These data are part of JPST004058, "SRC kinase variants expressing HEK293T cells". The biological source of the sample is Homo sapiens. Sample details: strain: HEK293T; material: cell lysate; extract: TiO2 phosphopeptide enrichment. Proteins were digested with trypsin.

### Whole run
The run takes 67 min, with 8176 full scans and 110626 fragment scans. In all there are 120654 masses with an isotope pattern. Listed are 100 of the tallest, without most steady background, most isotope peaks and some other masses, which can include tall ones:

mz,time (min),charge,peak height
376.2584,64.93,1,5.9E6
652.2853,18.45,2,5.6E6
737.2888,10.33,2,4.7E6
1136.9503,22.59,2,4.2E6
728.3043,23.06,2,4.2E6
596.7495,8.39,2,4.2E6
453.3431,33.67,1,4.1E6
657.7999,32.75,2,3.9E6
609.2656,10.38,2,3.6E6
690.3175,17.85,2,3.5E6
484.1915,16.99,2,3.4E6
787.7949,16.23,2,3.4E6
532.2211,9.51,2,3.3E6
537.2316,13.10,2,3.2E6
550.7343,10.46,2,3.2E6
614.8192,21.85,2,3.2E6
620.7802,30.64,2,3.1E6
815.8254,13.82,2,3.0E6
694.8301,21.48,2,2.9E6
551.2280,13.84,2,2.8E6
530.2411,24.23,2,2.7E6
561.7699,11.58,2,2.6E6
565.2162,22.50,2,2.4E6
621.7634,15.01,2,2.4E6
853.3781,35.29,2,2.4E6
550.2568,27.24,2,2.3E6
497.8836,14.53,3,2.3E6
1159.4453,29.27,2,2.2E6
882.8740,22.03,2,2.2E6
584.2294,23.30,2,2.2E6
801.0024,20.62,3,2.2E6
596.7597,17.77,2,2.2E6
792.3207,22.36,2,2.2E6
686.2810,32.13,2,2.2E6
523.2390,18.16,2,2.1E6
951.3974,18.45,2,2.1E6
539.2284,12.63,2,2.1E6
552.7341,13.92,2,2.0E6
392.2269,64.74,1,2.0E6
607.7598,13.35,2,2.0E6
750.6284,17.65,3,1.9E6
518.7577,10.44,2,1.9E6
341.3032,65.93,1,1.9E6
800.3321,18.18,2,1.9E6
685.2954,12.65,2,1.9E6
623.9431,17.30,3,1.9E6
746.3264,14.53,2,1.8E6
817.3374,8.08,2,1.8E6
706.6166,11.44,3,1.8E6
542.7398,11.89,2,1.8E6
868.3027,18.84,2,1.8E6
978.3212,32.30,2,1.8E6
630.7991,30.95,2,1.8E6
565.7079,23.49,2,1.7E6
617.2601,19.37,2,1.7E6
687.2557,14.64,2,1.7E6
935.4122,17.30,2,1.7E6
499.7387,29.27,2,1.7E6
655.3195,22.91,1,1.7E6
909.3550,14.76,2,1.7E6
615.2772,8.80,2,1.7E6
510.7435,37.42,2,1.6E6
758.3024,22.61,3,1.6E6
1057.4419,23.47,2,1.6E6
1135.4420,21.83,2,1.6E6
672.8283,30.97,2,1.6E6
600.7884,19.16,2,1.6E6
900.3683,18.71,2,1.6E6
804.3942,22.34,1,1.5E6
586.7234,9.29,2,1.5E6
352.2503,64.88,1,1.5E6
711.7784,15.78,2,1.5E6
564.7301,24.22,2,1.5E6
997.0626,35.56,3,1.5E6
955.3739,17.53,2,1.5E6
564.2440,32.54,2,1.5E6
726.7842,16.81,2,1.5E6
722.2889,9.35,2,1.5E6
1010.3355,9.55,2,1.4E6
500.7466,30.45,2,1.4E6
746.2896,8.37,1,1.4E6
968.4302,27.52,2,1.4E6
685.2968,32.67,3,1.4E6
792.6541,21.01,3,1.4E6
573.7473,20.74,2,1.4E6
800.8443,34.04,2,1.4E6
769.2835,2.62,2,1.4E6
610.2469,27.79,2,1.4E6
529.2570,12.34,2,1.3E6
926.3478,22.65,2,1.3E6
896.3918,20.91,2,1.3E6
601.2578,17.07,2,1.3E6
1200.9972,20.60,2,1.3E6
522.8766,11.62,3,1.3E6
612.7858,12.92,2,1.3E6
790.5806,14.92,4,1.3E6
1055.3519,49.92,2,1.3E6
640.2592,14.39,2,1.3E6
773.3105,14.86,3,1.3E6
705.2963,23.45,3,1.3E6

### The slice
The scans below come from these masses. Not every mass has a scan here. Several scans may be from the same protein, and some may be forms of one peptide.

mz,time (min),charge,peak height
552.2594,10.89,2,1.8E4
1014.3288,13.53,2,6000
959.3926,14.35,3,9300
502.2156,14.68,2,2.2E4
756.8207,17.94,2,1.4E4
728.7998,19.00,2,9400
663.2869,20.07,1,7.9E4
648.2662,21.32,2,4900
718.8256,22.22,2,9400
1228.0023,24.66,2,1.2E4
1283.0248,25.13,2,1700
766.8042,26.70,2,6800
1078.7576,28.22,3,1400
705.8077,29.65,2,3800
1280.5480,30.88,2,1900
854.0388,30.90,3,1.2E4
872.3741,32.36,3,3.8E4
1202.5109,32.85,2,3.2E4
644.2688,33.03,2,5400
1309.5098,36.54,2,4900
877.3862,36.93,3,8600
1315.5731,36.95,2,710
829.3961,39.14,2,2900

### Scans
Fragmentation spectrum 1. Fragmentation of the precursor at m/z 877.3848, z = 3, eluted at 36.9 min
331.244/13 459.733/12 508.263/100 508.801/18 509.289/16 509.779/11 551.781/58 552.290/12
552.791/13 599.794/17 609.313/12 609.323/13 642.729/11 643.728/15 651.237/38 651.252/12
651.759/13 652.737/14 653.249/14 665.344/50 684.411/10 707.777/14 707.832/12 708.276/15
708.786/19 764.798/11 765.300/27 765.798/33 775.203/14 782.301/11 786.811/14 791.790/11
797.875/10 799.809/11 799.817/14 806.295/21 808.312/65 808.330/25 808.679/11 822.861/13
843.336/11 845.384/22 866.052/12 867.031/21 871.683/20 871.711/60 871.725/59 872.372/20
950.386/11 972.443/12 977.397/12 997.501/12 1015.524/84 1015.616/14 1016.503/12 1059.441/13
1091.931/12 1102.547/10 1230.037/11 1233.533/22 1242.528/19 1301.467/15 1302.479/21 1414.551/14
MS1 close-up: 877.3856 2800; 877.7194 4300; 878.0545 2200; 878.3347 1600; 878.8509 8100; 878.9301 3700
Interpreted peaks: 459.733: y8 2+, 508.263: y9 2+, 551.781: y10 2+, 599.794: y11-H2O 2+, 642.729: b10-NH3 2+, 651.237: b10 2+, 665.344: y12 2+, 707.777: b11 2+, 708.276: b11 2+ M+1, 764.798: b12 2+, 799.809: b13-NH3 2+, 808.312: b13 2+, 871.711: precursor-NH3 3+, 872.372: b7, 997.501: y9-H2O, 1015.524: y9, 1102.547: y10, 1233.533: b21-H2O 2+, 1242.528: b21 2+, 1301.467: b10, 1302.479: b10 M+1, 1414.551: b11
Likeliest peptide: RLEENDDDAY(ph)LNSPWADNTALK
Confidence: fairly high, 90%
Lower-ranked matches: -
From: Cilia- and flagella-associated protein 298 (CFAP298, P57076)

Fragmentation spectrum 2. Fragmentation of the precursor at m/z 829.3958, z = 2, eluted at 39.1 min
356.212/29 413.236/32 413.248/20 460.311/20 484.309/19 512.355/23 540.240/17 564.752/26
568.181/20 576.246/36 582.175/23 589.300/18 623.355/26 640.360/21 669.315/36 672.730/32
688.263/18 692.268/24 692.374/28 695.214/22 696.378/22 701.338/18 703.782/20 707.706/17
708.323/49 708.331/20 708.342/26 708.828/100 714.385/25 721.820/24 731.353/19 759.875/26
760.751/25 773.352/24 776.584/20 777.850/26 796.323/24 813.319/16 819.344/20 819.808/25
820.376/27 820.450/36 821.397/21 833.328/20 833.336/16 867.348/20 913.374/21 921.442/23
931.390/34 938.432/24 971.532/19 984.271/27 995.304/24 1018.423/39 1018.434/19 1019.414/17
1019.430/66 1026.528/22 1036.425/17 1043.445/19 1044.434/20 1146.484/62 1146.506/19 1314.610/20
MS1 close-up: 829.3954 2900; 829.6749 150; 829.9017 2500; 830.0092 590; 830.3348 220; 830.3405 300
Interpreted peaks: 356.212: b3, 413.236: b4, 589.300: y5, 640.360: b6, 708.331: y12 2+, 820.376: precursor-H2O 2+, 913.374: y7-H2O, 931.390: y7, 1018.423: y8, 1146.484: y9
Likeliest peptide: LEIGVQSVY(ph)EDVAR
Confidence: high, 98%
Lower-ranked matches: -
From: Elongator complex protein 3 (ELP3, Q9H9T3)

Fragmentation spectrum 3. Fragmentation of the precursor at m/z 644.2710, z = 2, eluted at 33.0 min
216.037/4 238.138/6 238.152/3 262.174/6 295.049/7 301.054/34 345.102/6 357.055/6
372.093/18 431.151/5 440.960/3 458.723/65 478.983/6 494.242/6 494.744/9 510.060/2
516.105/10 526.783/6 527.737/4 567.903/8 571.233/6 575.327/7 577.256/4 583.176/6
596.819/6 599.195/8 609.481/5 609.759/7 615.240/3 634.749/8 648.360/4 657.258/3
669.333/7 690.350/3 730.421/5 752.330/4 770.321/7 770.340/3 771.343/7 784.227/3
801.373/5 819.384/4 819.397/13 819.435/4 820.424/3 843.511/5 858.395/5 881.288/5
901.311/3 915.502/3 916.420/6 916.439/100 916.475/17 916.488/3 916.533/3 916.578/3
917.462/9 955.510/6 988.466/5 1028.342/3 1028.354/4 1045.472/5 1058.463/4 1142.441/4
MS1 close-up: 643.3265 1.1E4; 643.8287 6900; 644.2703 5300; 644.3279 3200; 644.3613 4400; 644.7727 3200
Interpreted peaks: 301.054: b2, 372.093: b3, 458.723: y7 2+, 494.242: y8 2+, 575.327: y4, 690.350: y5, 801.373: y6-H2O, 819.384: y6, 881.288: b7-H2O, 916.439: y7, 1028.342: b8
Likeliest peptide: Y(ph)GAPEDWELK
Confidence: high, 99%
Lower-ranked matches: -
From: Tubulin-specific chaperone E (TBCE, Q15813)

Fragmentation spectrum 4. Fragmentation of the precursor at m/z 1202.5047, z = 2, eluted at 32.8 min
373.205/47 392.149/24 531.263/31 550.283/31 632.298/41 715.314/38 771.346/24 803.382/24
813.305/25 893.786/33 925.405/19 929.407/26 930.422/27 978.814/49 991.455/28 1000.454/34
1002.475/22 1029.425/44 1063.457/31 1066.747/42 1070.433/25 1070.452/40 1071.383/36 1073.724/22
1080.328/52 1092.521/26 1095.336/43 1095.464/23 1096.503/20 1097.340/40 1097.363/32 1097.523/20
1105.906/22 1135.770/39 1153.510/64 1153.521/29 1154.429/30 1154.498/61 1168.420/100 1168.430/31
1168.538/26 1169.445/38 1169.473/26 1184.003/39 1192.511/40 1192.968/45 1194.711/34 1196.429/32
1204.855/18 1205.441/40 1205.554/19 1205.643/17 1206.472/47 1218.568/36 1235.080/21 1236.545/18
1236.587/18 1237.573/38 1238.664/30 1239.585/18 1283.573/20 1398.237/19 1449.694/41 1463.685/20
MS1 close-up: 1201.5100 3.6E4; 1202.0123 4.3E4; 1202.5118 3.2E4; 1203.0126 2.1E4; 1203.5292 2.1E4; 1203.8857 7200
Interpreted peaks: 531.263: b6-H2O, 632.298: b7-H2O, 715.314: y9-H3PO4, 813.305: y9, 1070.452: y12-H3PO4, 1071.383: y11, 1153.510: precursor-H3PO4 2+, 1168.430: y12, 1218.568: b13-H2O, 1236.587: b13
Likeliest peptide: GSGFTVTGGTEELPEEEGGGGS(ph)GGR
Confidence: low, 60%
Lower-ranked matches: -
From: Mediator of RNA polymerase II transcription subunit 12 (MED12, Q93074), if the peptide is right

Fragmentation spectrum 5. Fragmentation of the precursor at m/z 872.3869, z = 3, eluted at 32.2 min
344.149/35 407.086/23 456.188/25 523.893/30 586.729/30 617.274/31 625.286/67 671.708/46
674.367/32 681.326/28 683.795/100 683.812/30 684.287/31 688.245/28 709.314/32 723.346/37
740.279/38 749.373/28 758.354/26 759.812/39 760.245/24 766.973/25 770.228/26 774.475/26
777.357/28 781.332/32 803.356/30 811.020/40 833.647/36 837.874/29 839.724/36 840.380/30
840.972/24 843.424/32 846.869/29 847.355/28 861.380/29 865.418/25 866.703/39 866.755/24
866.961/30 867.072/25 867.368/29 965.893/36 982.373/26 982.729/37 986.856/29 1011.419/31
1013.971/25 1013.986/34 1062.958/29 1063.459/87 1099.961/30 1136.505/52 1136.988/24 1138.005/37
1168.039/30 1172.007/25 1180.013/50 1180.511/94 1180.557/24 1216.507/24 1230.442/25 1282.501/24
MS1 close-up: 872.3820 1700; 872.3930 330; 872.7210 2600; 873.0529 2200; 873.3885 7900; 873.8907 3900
Interpreted peaks: 625.286: b11 2+, 674.367: b13-H3PO4 2+, 683.795: y13 2+, 723.346: b13 2+, 803.356: b14 2+, 837.874: b15-H3PO4 2+, 839.724: precursor-H3PO4 3+, 843.424: y9, 866.703: precursor-NH3 3+, 1013.971: y19-H3PO4 2+, 1062.958: y19 2+, 1136.505: y20 2+, 1180.013: y21 2+, 1180.511: y21 2+ M+1
Likeliest peptide: NAASFPLRS(ph)PQPVC(cam)S(ph)PAGSEGTPK
Confidence: fairly high, 85%
Lower-ranked matches: -
From: Nipped-B-like protein (NIPBL, Q6KC79)

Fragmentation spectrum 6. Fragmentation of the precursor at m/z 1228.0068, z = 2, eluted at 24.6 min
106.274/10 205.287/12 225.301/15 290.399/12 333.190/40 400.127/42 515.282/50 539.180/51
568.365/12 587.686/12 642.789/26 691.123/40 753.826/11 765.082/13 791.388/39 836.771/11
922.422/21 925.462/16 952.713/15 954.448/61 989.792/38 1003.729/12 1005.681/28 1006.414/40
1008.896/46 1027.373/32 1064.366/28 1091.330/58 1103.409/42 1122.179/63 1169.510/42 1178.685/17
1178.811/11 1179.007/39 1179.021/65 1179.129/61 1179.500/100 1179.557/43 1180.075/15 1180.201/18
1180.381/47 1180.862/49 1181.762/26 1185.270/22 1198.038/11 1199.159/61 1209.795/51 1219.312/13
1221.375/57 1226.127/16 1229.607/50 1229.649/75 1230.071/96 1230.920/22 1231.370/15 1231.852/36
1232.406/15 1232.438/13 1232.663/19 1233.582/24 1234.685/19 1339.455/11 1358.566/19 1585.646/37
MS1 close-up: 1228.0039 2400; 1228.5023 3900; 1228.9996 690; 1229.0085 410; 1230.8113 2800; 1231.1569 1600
Interpreted peaks: nothing assigned
Likeliest peptide: none found

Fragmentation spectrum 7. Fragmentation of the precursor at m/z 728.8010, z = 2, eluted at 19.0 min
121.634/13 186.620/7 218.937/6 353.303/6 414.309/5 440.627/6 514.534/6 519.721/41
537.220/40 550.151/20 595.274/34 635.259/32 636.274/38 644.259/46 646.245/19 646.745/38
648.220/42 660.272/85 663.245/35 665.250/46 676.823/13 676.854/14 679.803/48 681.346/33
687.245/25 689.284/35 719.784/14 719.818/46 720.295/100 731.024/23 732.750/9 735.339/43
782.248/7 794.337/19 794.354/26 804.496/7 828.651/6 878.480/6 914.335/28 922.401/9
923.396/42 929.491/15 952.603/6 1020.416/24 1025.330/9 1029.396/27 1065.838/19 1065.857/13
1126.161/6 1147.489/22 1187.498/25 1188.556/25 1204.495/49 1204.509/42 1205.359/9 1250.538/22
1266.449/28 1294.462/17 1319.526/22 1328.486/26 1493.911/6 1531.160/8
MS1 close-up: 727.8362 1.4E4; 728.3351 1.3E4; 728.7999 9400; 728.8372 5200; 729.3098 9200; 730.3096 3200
Interpreted peaks: 537.220: y3, 635.259: a6, 636.274: y4, 646.745: b11-H2O 2+, 660.272: y11 2+, 663.245: b6, 679.803: precursor-H3PO4 2+, 720.295: precursor-NH3 2+, 794.354: y6, 923.396: y7, 1147.489: y9, 1187.498: y10-NH3, 1204.509: y10, 1319.526: y11
Likeliest peptide: HDGSHEGTVY(ph)FK
Confidence: high, 99%
Lower-ranked matches: -
From: Tubulin-specific chaperone E (TBCE, Q15813)

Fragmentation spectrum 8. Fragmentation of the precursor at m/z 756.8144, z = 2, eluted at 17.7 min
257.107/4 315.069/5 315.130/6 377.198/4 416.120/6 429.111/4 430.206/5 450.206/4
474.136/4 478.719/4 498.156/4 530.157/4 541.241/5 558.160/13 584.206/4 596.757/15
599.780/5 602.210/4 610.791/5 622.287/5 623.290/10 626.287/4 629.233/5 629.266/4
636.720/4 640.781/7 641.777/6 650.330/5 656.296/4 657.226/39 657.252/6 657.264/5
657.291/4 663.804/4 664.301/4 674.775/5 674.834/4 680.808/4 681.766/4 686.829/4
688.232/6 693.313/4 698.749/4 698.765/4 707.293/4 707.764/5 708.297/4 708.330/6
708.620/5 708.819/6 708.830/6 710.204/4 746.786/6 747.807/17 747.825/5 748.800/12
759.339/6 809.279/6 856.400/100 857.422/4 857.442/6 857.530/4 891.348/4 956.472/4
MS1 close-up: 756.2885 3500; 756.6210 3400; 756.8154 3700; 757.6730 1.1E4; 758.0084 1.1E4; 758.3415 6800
Interpreted peaks: 315.069: b2, 315.130: int AEN, 377.198: y3, 416.120: a3, 558.160: b4, 599.780: y10 2+, 622.287: y5, 626.287: y11-H2O 2+, 629.233: a5, 657.226: b5, 747.807: precursor-H2O 2+, 759.339: y6, 856.400: y7, 891.348: b7
Likeliest peptide: Y(ph)AENVPHNMTEK
Confidence: high, 99%
Lower-ranked matches: -
From: General transcription factor IIH subunit 1 (GTF2H1, P32780)

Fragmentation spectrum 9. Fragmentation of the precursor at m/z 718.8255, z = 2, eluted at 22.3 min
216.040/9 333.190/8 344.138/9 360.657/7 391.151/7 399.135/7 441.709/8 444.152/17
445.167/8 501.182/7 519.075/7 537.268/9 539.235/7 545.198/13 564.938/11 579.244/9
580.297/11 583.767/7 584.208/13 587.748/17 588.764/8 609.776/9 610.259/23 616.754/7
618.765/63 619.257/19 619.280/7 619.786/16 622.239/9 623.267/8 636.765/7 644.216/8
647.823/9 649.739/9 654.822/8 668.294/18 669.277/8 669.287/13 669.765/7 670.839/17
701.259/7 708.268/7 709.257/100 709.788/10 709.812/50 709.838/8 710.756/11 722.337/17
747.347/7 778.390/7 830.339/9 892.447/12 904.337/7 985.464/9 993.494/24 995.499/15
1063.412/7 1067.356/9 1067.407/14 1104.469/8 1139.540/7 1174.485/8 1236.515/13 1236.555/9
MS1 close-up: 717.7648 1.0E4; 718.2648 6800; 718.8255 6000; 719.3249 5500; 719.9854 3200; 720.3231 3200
Interpreted peaks: 333.190: y2, 444.152: b3, 545.198: b4, 584.208: b5-H2O, 610.259: y9-NH3 2+, 618.765: y9 2+, 636.765: b10-H2O 2+, 668.294: y10 2+, 709.812: precursor-H2O 2+, 722.337: y5, 830.339: b7, 892.447: y7, 993.494: y8, 1104.469: b9, 1236.515: y9
Likeliest peptide: TVY(ph)TGIDHHWK
Confidence: high, 99%
Lower-ranked matches: -
From: DDB1- and CUL4-associated factor 13 (DCAF13, Q9NV06)

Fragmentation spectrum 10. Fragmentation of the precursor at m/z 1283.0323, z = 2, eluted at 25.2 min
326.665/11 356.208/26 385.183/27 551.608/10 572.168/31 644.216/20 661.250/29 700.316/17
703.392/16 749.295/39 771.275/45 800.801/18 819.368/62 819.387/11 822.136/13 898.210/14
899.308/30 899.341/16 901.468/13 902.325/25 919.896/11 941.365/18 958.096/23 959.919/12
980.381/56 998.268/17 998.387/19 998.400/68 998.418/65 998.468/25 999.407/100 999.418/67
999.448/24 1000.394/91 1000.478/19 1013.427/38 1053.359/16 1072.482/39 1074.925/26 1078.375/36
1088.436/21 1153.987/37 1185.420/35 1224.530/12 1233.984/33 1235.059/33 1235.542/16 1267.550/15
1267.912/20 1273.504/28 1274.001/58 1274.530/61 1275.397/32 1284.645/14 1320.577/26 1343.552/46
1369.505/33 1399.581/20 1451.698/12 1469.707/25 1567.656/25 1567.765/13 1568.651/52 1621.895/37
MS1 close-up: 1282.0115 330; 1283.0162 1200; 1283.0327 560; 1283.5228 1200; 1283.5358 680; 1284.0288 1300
Interpreted peaks: 385.183: int GAQQ, 572.168: b5, 771.275: b7, 819.368: y7, 899.341: b8, 980.381: b9-H2O, 998.400: b9, 1000.394: y8, 1153.987: y22-H2O 2+, 1274.001: precursor-H2O 2+, 1274.530: precursor-NH3 2+, 1320.577: b13, 1399.581: y13, 1469.707: y15-H3PO4, 1567.656: y15
Likeliest peptide: (pyro)-QENC(cam)GAQQVPAGPGTST(ph)PPSS(ph)PVR
Confidence: low, 55%
Lower-ranked matches: (pyro)-QENC(cam)GAQQVPAGPGTST(ph)PPS(ph)SPVR (very low, 10%); (pyro)-QENC(cam)GAQQVPAGPGTS(ph)TPPSS(ph)PVR (very low, 10%); (pyro)-QENC(cam)GAQQVPAGPGTSTPPS(ph)S(ph)PVR (very low, 5%)
Localization is not certain.
From: tRNA-dihydrouridine(47) synthase [NAD(P)(+)]-like (DUS3L, Q96G46)

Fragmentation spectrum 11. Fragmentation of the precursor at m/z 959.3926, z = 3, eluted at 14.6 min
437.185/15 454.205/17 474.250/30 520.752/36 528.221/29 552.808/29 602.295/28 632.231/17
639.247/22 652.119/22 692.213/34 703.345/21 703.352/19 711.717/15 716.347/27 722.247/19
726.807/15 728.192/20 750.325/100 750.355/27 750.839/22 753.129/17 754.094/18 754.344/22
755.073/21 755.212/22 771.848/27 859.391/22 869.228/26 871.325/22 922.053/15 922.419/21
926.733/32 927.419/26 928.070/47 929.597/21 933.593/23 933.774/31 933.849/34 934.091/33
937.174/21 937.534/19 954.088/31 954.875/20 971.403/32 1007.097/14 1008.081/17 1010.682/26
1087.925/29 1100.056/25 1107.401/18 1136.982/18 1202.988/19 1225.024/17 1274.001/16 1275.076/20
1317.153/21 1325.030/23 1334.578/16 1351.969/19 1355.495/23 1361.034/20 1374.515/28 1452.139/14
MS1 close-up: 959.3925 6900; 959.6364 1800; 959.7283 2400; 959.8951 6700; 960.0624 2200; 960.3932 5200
Interpreted peaks: 454.205: b5-H2O, 474.250: y10 2+, 859.391: y17-H3PO4 2+, 926.733: precursor-H3PO4 3+, 1087.925: y20 2+, 1202.988: y22 2+, 1225.024: y24-H3PO4 2+, 1274.001: y24 2+, 1374.515: b13-H3PO4
Likeliest peptide: NNTAAETEDDES(ph)DGEDRGGGTSGSLRR
Confidence: very low, 15%
Lower-ranked matches: NNTAAETEDDESDGEDRGGGTSGS(ph)LRR (very low, 15%); NNTAAETEDDESDGEDRGGGTS(ph)GSLRR (very low, 15%); NNTAAETEDDESDGEDRGGGT(ph)SGSLRR (very low, 5%)
Localization is not certain.
From: Nipped-B-like protein (NIPBL, Q6KC79), if the peptide is right

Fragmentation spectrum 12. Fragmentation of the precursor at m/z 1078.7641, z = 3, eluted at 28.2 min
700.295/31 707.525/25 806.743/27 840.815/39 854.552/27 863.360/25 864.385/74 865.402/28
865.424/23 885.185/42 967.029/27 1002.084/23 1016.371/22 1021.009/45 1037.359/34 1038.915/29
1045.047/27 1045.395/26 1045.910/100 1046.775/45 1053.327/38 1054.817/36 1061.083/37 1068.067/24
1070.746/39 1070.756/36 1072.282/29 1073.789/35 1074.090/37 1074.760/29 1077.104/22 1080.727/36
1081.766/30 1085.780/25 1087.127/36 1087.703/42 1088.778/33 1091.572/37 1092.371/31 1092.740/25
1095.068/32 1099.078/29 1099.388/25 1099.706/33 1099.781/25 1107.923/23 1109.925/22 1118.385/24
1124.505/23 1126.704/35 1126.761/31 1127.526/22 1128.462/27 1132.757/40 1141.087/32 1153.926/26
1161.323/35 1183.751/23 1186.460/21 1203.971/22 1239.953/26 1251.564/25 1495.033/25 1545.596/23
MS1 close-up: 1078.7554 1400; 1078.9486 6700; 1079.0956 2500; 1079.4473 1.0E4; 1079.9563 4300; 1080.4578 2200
Interpreted peaks: 700.295: b6, 1045.395: y19 2+, 1109.925: y20 2+, 1128.462: b10-NH3, 1203.971: y22 2+, 1545.596: y14
Likeliest peptide: QEAQNEQTSEPSNMDGNS(ph)GDADC(cam)FQPAVK
Confidence: low, 55%
Lower-ranked matches: GPC(cam)WC(cam)VDRMGKSLPGSPDGNGSSS(ph)C(cam)PTGSSG (very low, 5%)
The fragments do not clearly separate these candidates.
From: General transcription factor IIH subunit 1 (GTF2H1, P32780), if the peptide is right

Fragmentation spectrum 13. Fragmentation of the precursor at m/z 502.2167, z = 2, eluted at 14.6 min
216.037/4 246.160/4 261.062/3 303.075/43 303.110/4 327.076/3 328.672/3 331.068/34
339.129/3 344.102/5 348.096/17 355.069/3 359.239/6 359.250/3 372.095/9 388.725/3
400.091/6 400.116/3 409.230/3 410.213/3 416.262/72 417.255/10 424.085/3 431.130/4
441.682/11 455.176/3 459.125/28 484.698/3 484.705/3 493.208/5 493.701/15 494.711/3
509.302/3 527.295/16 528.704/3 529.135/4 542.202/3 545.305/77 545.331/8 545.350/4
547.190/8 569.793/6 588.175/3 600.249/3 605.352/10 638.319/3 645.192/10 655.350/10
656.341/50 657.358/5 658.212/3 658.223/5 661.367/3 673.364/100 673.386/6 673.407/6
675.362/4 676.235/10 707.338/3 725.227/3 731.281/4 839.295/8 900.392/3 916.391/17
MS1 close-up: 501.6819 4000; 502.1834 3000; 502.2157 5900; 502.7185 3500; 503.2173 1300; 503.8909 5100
Interpreted peaks: 246.160: y2, 303.075: a2, 328.672: y6-NH3 2+, 331.068: b2, 344.102: int Y(ph)Q-CO, 359.239: y3, 372.095: int Y(ph)Q, 416.262: y4, 431.130: a3, 459.125: b3, 493.208: precursor-H2O 2+, 493.701: precursor-NH3 2+, 527.295: y5-H2O, 545.305: y5, 588.175: b4, 645.192: b5, 655.350: y6-H2O, 656.341: y6-NH3, 673.364: y6, 916.391: y7
Likeliest peptide: SY(ph)QEGLAR
Confidence: high, 99%
Lower-ranked matches: -
From: Protein AAR2 homolog (AAR2, Q9Y312)

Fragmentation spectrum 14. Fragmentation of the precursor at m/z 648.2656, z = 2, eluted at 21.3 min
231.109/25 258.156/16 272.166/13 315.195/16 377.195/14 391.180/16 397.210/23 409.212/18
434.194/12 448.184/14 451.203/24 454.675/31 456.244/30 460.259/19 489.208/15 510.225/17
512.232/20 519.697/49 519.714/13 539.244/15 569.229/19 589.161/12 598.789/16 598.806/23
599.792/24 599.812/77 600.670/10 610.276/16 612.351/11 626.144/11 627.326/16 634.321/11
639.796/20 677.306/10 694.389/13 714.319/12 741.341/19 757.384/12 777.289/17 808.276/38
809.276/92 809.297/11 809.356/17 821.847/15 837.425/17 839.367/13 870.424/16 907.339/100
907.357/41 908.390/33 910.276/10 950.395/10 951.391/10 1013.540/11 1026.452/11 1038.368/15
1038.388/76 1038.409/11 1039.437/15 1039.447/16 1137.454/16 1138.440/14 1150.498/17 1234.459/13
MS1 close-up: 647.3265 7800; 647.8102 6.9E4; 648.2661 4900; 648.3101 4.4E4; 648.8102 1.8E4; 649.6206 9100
Interpreted peaks: 519.697: y8 2+, 569.229: y9 2+, 808.276: y6, 907.339: y7, 1038.388: y8, 1137.454: y9
Likeliest peptide: ASVMVY(ph)DDTSK
Confidence: fairly high, 85%
Lower-ranked matches: -
From: Ena/VASP-like protein (EVL, Q9UI08)

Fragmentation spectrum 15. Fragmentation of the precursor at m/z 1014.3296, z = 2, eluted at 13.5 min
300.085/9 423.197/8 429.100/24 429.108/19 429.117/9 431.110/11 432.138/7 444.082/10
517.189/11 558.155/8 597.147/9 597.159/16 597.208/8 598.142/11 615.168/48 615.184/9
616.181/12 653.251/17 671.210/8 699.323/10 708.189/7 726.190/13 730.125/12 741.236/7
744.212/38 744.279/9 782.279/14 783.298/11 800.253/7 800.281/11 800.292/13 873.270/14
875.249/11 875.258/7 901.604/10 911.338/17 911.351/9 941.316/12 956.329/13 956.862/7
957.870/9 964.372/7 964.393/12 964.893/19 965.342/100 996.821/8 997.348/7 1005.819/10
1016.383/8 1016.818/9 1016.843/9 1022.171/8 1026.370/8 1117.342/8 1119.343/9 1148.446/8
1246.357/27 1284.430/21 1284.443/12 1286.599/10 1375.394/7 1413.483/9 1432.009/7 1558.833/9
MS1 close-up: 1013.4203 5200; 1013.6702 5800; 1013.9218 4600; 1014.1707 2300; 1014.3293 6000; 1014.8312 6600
Interpreted peaks: 615.184: y10-NH3 2+, 782.279: b7, 965.342: precursor-H3PO4 2+, 1005.819: precursor-NH3 2+, 1117.342: y9, 1246.357: y10
Likeliest peptide: NNT(ph)AAETEDDES(ph)DGEDR
Confidence: very low, 35%
Lower-ranked matches: NNTAAET(ph)EDDES(ph)DGEDR (very low, 25%)
Localization is not certain.
From: Nipped-B-like protein (NIPBL, Q6KC79), if the peptide is right

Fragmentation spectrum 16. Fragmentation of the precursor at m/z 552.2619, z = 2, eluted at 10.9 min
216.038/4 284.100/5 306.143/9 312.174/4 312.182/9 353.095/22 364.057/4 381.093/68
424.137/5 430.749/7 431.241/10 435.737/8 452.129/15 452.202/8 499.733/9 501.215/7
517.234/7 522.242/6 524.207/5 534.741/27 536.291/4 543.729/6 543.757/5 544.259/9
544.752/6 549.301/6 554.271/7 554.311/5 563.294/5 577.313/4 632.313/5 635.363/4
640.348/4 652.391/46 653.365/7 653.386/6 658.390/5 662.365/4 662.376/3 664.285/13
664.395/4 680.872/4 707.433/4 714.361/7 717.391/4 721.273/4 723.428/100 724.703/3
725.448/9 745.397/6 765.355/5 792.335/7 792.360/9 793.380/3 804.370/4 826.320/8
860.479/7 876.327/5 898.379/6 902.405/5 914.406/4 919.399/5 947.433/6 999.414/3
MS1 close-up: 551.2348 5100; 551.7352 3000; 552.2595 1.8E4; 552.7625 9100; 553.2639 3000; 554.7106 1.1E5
Interpreted peaks: 216.038: a1, 312.174: y2, 353.095: a2, 381.093: b2, 424.137: a3, 430.749: y7 2+, 452.129: b3, 536.291: y4-NH3, 543.757: precursor-NH3 2+, 635.363: y5-NH3, 652.391: y5, 664.285: b5, 723.428: y6, 792.335: b6, 860.479: y7
Likeliest peptide: Y(ph)HAVLQHR
Confidence: high, 99%
Lower-ranked matches: -
From: Kanadaptin (SLC4A1AP, Q9BWU0)

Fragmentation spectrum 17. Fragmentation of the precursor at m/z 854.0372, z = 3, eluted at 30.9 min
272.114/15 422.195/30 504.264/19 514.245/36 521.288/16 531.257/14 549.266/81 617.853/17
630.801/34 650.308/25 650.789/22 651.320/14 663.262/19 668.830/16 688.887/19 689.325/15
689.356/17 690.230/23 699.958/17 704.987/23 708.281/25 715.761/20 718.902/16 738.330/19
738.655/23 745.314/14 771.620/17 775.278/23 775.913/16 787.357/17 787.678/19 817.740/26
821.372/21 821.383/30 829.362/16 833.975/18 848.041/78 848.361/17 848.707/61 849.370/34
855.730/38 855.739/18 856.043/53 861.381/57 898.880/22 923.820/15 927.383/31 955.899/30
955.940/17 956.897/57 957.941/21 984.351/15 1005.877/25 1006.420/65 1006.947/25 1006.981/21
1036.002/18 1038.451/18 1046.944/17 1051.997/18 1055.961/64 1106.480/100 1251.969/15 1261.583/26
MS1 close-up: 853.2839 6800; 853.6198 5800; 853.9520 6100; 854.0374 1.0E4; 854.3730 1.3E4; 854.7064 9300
Interpreted peaks: 531.257: b6-H2O, 549.266: b6, 650.308: b7, 689.325: b8-H2O, 708.281: y7-H2O, 821.383: precursor-H3PO4 3+, 848.041: precursor-H2O 3+, 848.361: y16 2+, 898.880: y17 2+, 927.383: y18 2+, 955.899: y19 2+, 1006.420: y20 2+, 1006.981: y21-H3PO4 2+, 1046.944: y21-H2O 2+, 1055.961: y21 2+, 1106.480: y22 2+
Likeliest peptide: GSGFTVTGGTEELPEEEGGGGS(ph)GGRR
Confidence: fairly high, 85%
Lower-ranked matches: -
From: Mediator of RNA polymerase II transcription subunit 12 (MED12, Q93074)

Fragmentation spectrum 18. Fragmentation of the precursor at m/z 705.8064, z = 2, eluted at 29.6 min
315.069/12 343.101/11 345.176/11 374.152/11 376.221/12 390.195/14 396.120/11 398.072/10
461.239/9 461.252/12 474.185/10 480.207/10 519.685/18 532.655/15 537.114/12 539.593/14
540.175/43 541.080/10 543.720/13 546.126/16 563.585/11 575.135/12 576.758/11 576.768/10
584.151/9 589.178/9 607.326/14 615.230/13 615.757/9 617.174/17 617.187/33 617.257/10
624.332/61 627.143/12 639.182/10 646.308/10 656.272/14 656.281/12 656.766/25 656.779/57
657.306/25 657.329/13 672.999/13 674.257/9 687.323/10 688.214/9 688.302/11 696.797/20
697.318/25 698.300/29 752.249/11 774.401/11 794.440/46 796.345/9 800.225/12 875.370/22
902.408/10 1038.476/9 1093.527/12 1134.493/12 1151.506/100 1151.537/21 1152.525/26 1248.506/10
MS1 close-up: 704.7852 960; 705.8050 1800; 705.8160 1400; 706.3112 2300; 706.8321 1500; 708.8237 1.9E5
Interpreted peaks: 374.152: b3, 376.221: y3, 589.178: a4, 617.174: b4, 624.332: y5, 656.272: y10 2+, 696.797: precursor-H2O 2+, 794.440: y7, 1151.506: y9
Likeliest peptide: VC(cam)NY(ph)GLTFTQK
Confidence: fairly high, 90%
Lower-ranked matches: -
From: Non-selective voltage-gated ion channel VDAC3 (VDAC3, Q9Y277)

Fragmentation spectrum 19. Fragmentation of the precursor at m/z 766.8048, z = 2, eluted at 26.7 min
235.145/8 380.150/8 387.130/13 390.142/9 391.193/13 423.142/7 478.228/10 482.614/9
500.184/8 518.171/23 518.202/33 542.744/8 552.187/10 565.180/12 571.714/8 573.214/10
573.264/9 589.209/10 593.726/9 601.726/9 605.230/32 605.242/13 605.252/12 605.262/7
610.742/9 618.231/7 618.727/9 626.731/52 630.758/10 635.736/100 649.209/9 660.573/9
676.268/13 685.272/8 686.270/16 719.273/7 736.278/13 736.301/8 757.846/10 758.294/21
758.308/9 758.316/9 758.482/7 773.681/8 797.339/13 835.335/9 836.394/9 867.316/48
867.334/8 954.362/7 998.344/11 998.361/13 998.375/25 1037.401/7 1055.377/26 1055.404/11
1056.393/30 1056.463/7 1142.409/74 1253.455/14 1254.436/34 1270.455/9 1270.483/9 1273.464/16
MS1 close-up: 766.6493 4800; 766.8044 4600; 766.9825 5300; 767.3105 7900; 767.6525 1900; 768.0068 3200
Interpreted peaks: 235.145: a2, 390.142: y2, 391.193: b3, 478.228: b4, 518.202: y3, 571.714: y9 2+, 605.230: y4, 626.731: y10-H2O 2+, 635.736: y10 2+, 676.268: y11-H2O 2+, 685.272: y11 2+, 736.278: y5, 758.294: precursor-NH3 2+, 797.339: b7, 867.316: y6, 998.361: y7, 998.375: b9-NH3, 1055.377: y8, 1142.409: y9, 1253.455: y10-NH3, 1270.455: y10
Likeliest peptide: YVQSGMMMSQY(ph)K
Confidence: high, 99%
Lower-ranked matches: -
From: Nipped-B-like protein (NIPBL, Q6KC79)

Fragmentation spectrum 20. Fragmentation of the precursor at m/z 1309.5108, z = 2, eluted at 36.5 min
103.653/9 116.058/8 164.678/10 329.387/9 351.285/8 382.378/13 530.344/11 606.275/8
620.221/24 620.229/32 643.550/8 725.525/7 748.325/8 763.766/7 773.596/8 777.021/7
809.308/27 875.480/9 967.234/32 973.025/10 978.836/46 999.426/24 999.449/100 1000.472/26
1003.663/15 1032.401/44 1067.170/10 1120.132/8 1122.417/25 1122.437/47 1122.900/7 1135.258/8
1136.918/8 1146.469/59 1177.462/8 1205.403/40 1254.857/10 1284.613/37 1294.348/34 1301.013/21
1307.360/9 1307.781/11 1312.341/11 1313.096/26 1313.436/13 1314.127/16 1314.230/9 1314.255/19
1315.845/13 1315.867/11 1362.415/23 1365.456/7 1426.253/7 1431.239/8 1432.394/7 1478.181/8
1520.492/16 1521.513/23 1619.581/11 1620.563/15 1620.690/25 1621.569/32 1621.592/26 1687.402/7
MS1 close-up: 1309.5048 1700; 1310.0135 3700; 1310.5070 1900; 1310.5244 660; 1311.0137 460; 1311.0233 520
Interpreted peaks: 620.221: b5, 999.449: y10, 1284.613: y12, 1301.013: precursor-NH3 2+, 1520.492: b11, 1619.581: b12
Likeliest peptide: YPEDDPDY(ph)C(cam)VWVPPEGQSGDGR
Confidence: low, 60%
Lower-ranked matches: -
From: Kanadaptin (SLC4A1AP, Q9BWU0), if the peptide is right

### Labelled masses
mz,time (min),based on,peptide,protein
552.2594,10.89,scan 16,Y(ph)HAVLQHR,SLC4A1AP
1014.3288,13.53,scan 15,NNT(ph)AAETEDDES(ph)DGEDR (only a guess),"NIPBL, if the peptide is right"
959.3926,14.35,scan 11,NNTAAETEDDES(ph)DGEDRGGGTSGSLRR (only a guess),"NIPBL, if the peptide is right"
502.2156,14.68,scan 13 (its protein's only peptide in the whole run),SY(ph)QEGLAR,AAR2 (rests on one peptide)
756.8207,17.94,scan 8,Y(ph)AENVPHNMTEK,GTF2H1
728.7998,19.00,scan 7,HDGSHEGTVY(ph)FK,TBCE
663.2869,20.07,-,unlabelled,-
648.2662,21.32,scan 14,ASVMVY(ph)DDTSK,EVL
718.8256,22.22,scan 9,TVY(ph)TGIDHHWK,DCAF13
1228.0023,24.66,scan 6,unlabelled,-
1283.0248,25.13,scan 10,(pyro)-QENC(cam)GAQQVPAGPGTST(ph)PPSS(ph)PVR (site uncertain),DUS3L
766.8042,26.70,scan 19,YVQSGMMMSQY(ph)K,NIPBL
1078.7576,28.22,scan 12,QEAQNEQTSEPSNMDGNS(ph)GDADC(cam)FQPAVK (uncertain),"GTF2H1, if the peptide is right"
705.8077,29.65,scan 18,VC(cam)NY(ph)GLTFTQK,VDAC3
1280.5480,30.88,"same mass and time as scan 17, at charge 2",GSGFTVTGGTEELPEEEGGGGS(ph)GGRR,MED12
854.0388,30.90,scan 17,GSGFTVTGGTEELPEEEGGGGS(ph)GGRR,MED12
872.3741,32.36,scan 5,NAASFPLRS(ph)PQPVC(cam)S(ph)PAGSEGTPK,NIPBL
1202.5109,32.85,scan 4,GSGFTVTGGTEELPEEEGGGGS(ph)GGR (uncertain),"MED12, if the peptide is right"
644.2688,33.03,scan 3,Y(ph)GAPEDWELK,TBCE
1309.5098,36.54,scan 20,YPEDDPDY(ph)C(cam)VWVPPEGQSGDGR (uncertain),"SLC4A1AP, if the peptide is right"
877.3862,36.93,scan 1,RLEENDDDAY(ph)LNSPWADNTALK,CFAP298
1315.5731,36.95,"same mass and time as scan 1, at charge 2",RLEENDDDAY(ph)LNSPWADNTALK,CFAP298
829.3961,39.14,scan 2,LEIGVQSVY(ph)EDVAR,ELP3

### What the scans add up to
- Scans 3 and 7: 2 peptides of Tubulin-specific chaperone E (TBCE, Q15813). These scans cover residues 49-60 and 425-434 of its 527 residues.
- Scans 5 and 19: 2 peptides of Nipped-B-like protein (NIPBL, Q6KC79). These scans cover residues 116-127 and 266-289 of its 2804 residues. Scans 11 and 15 may belong here too.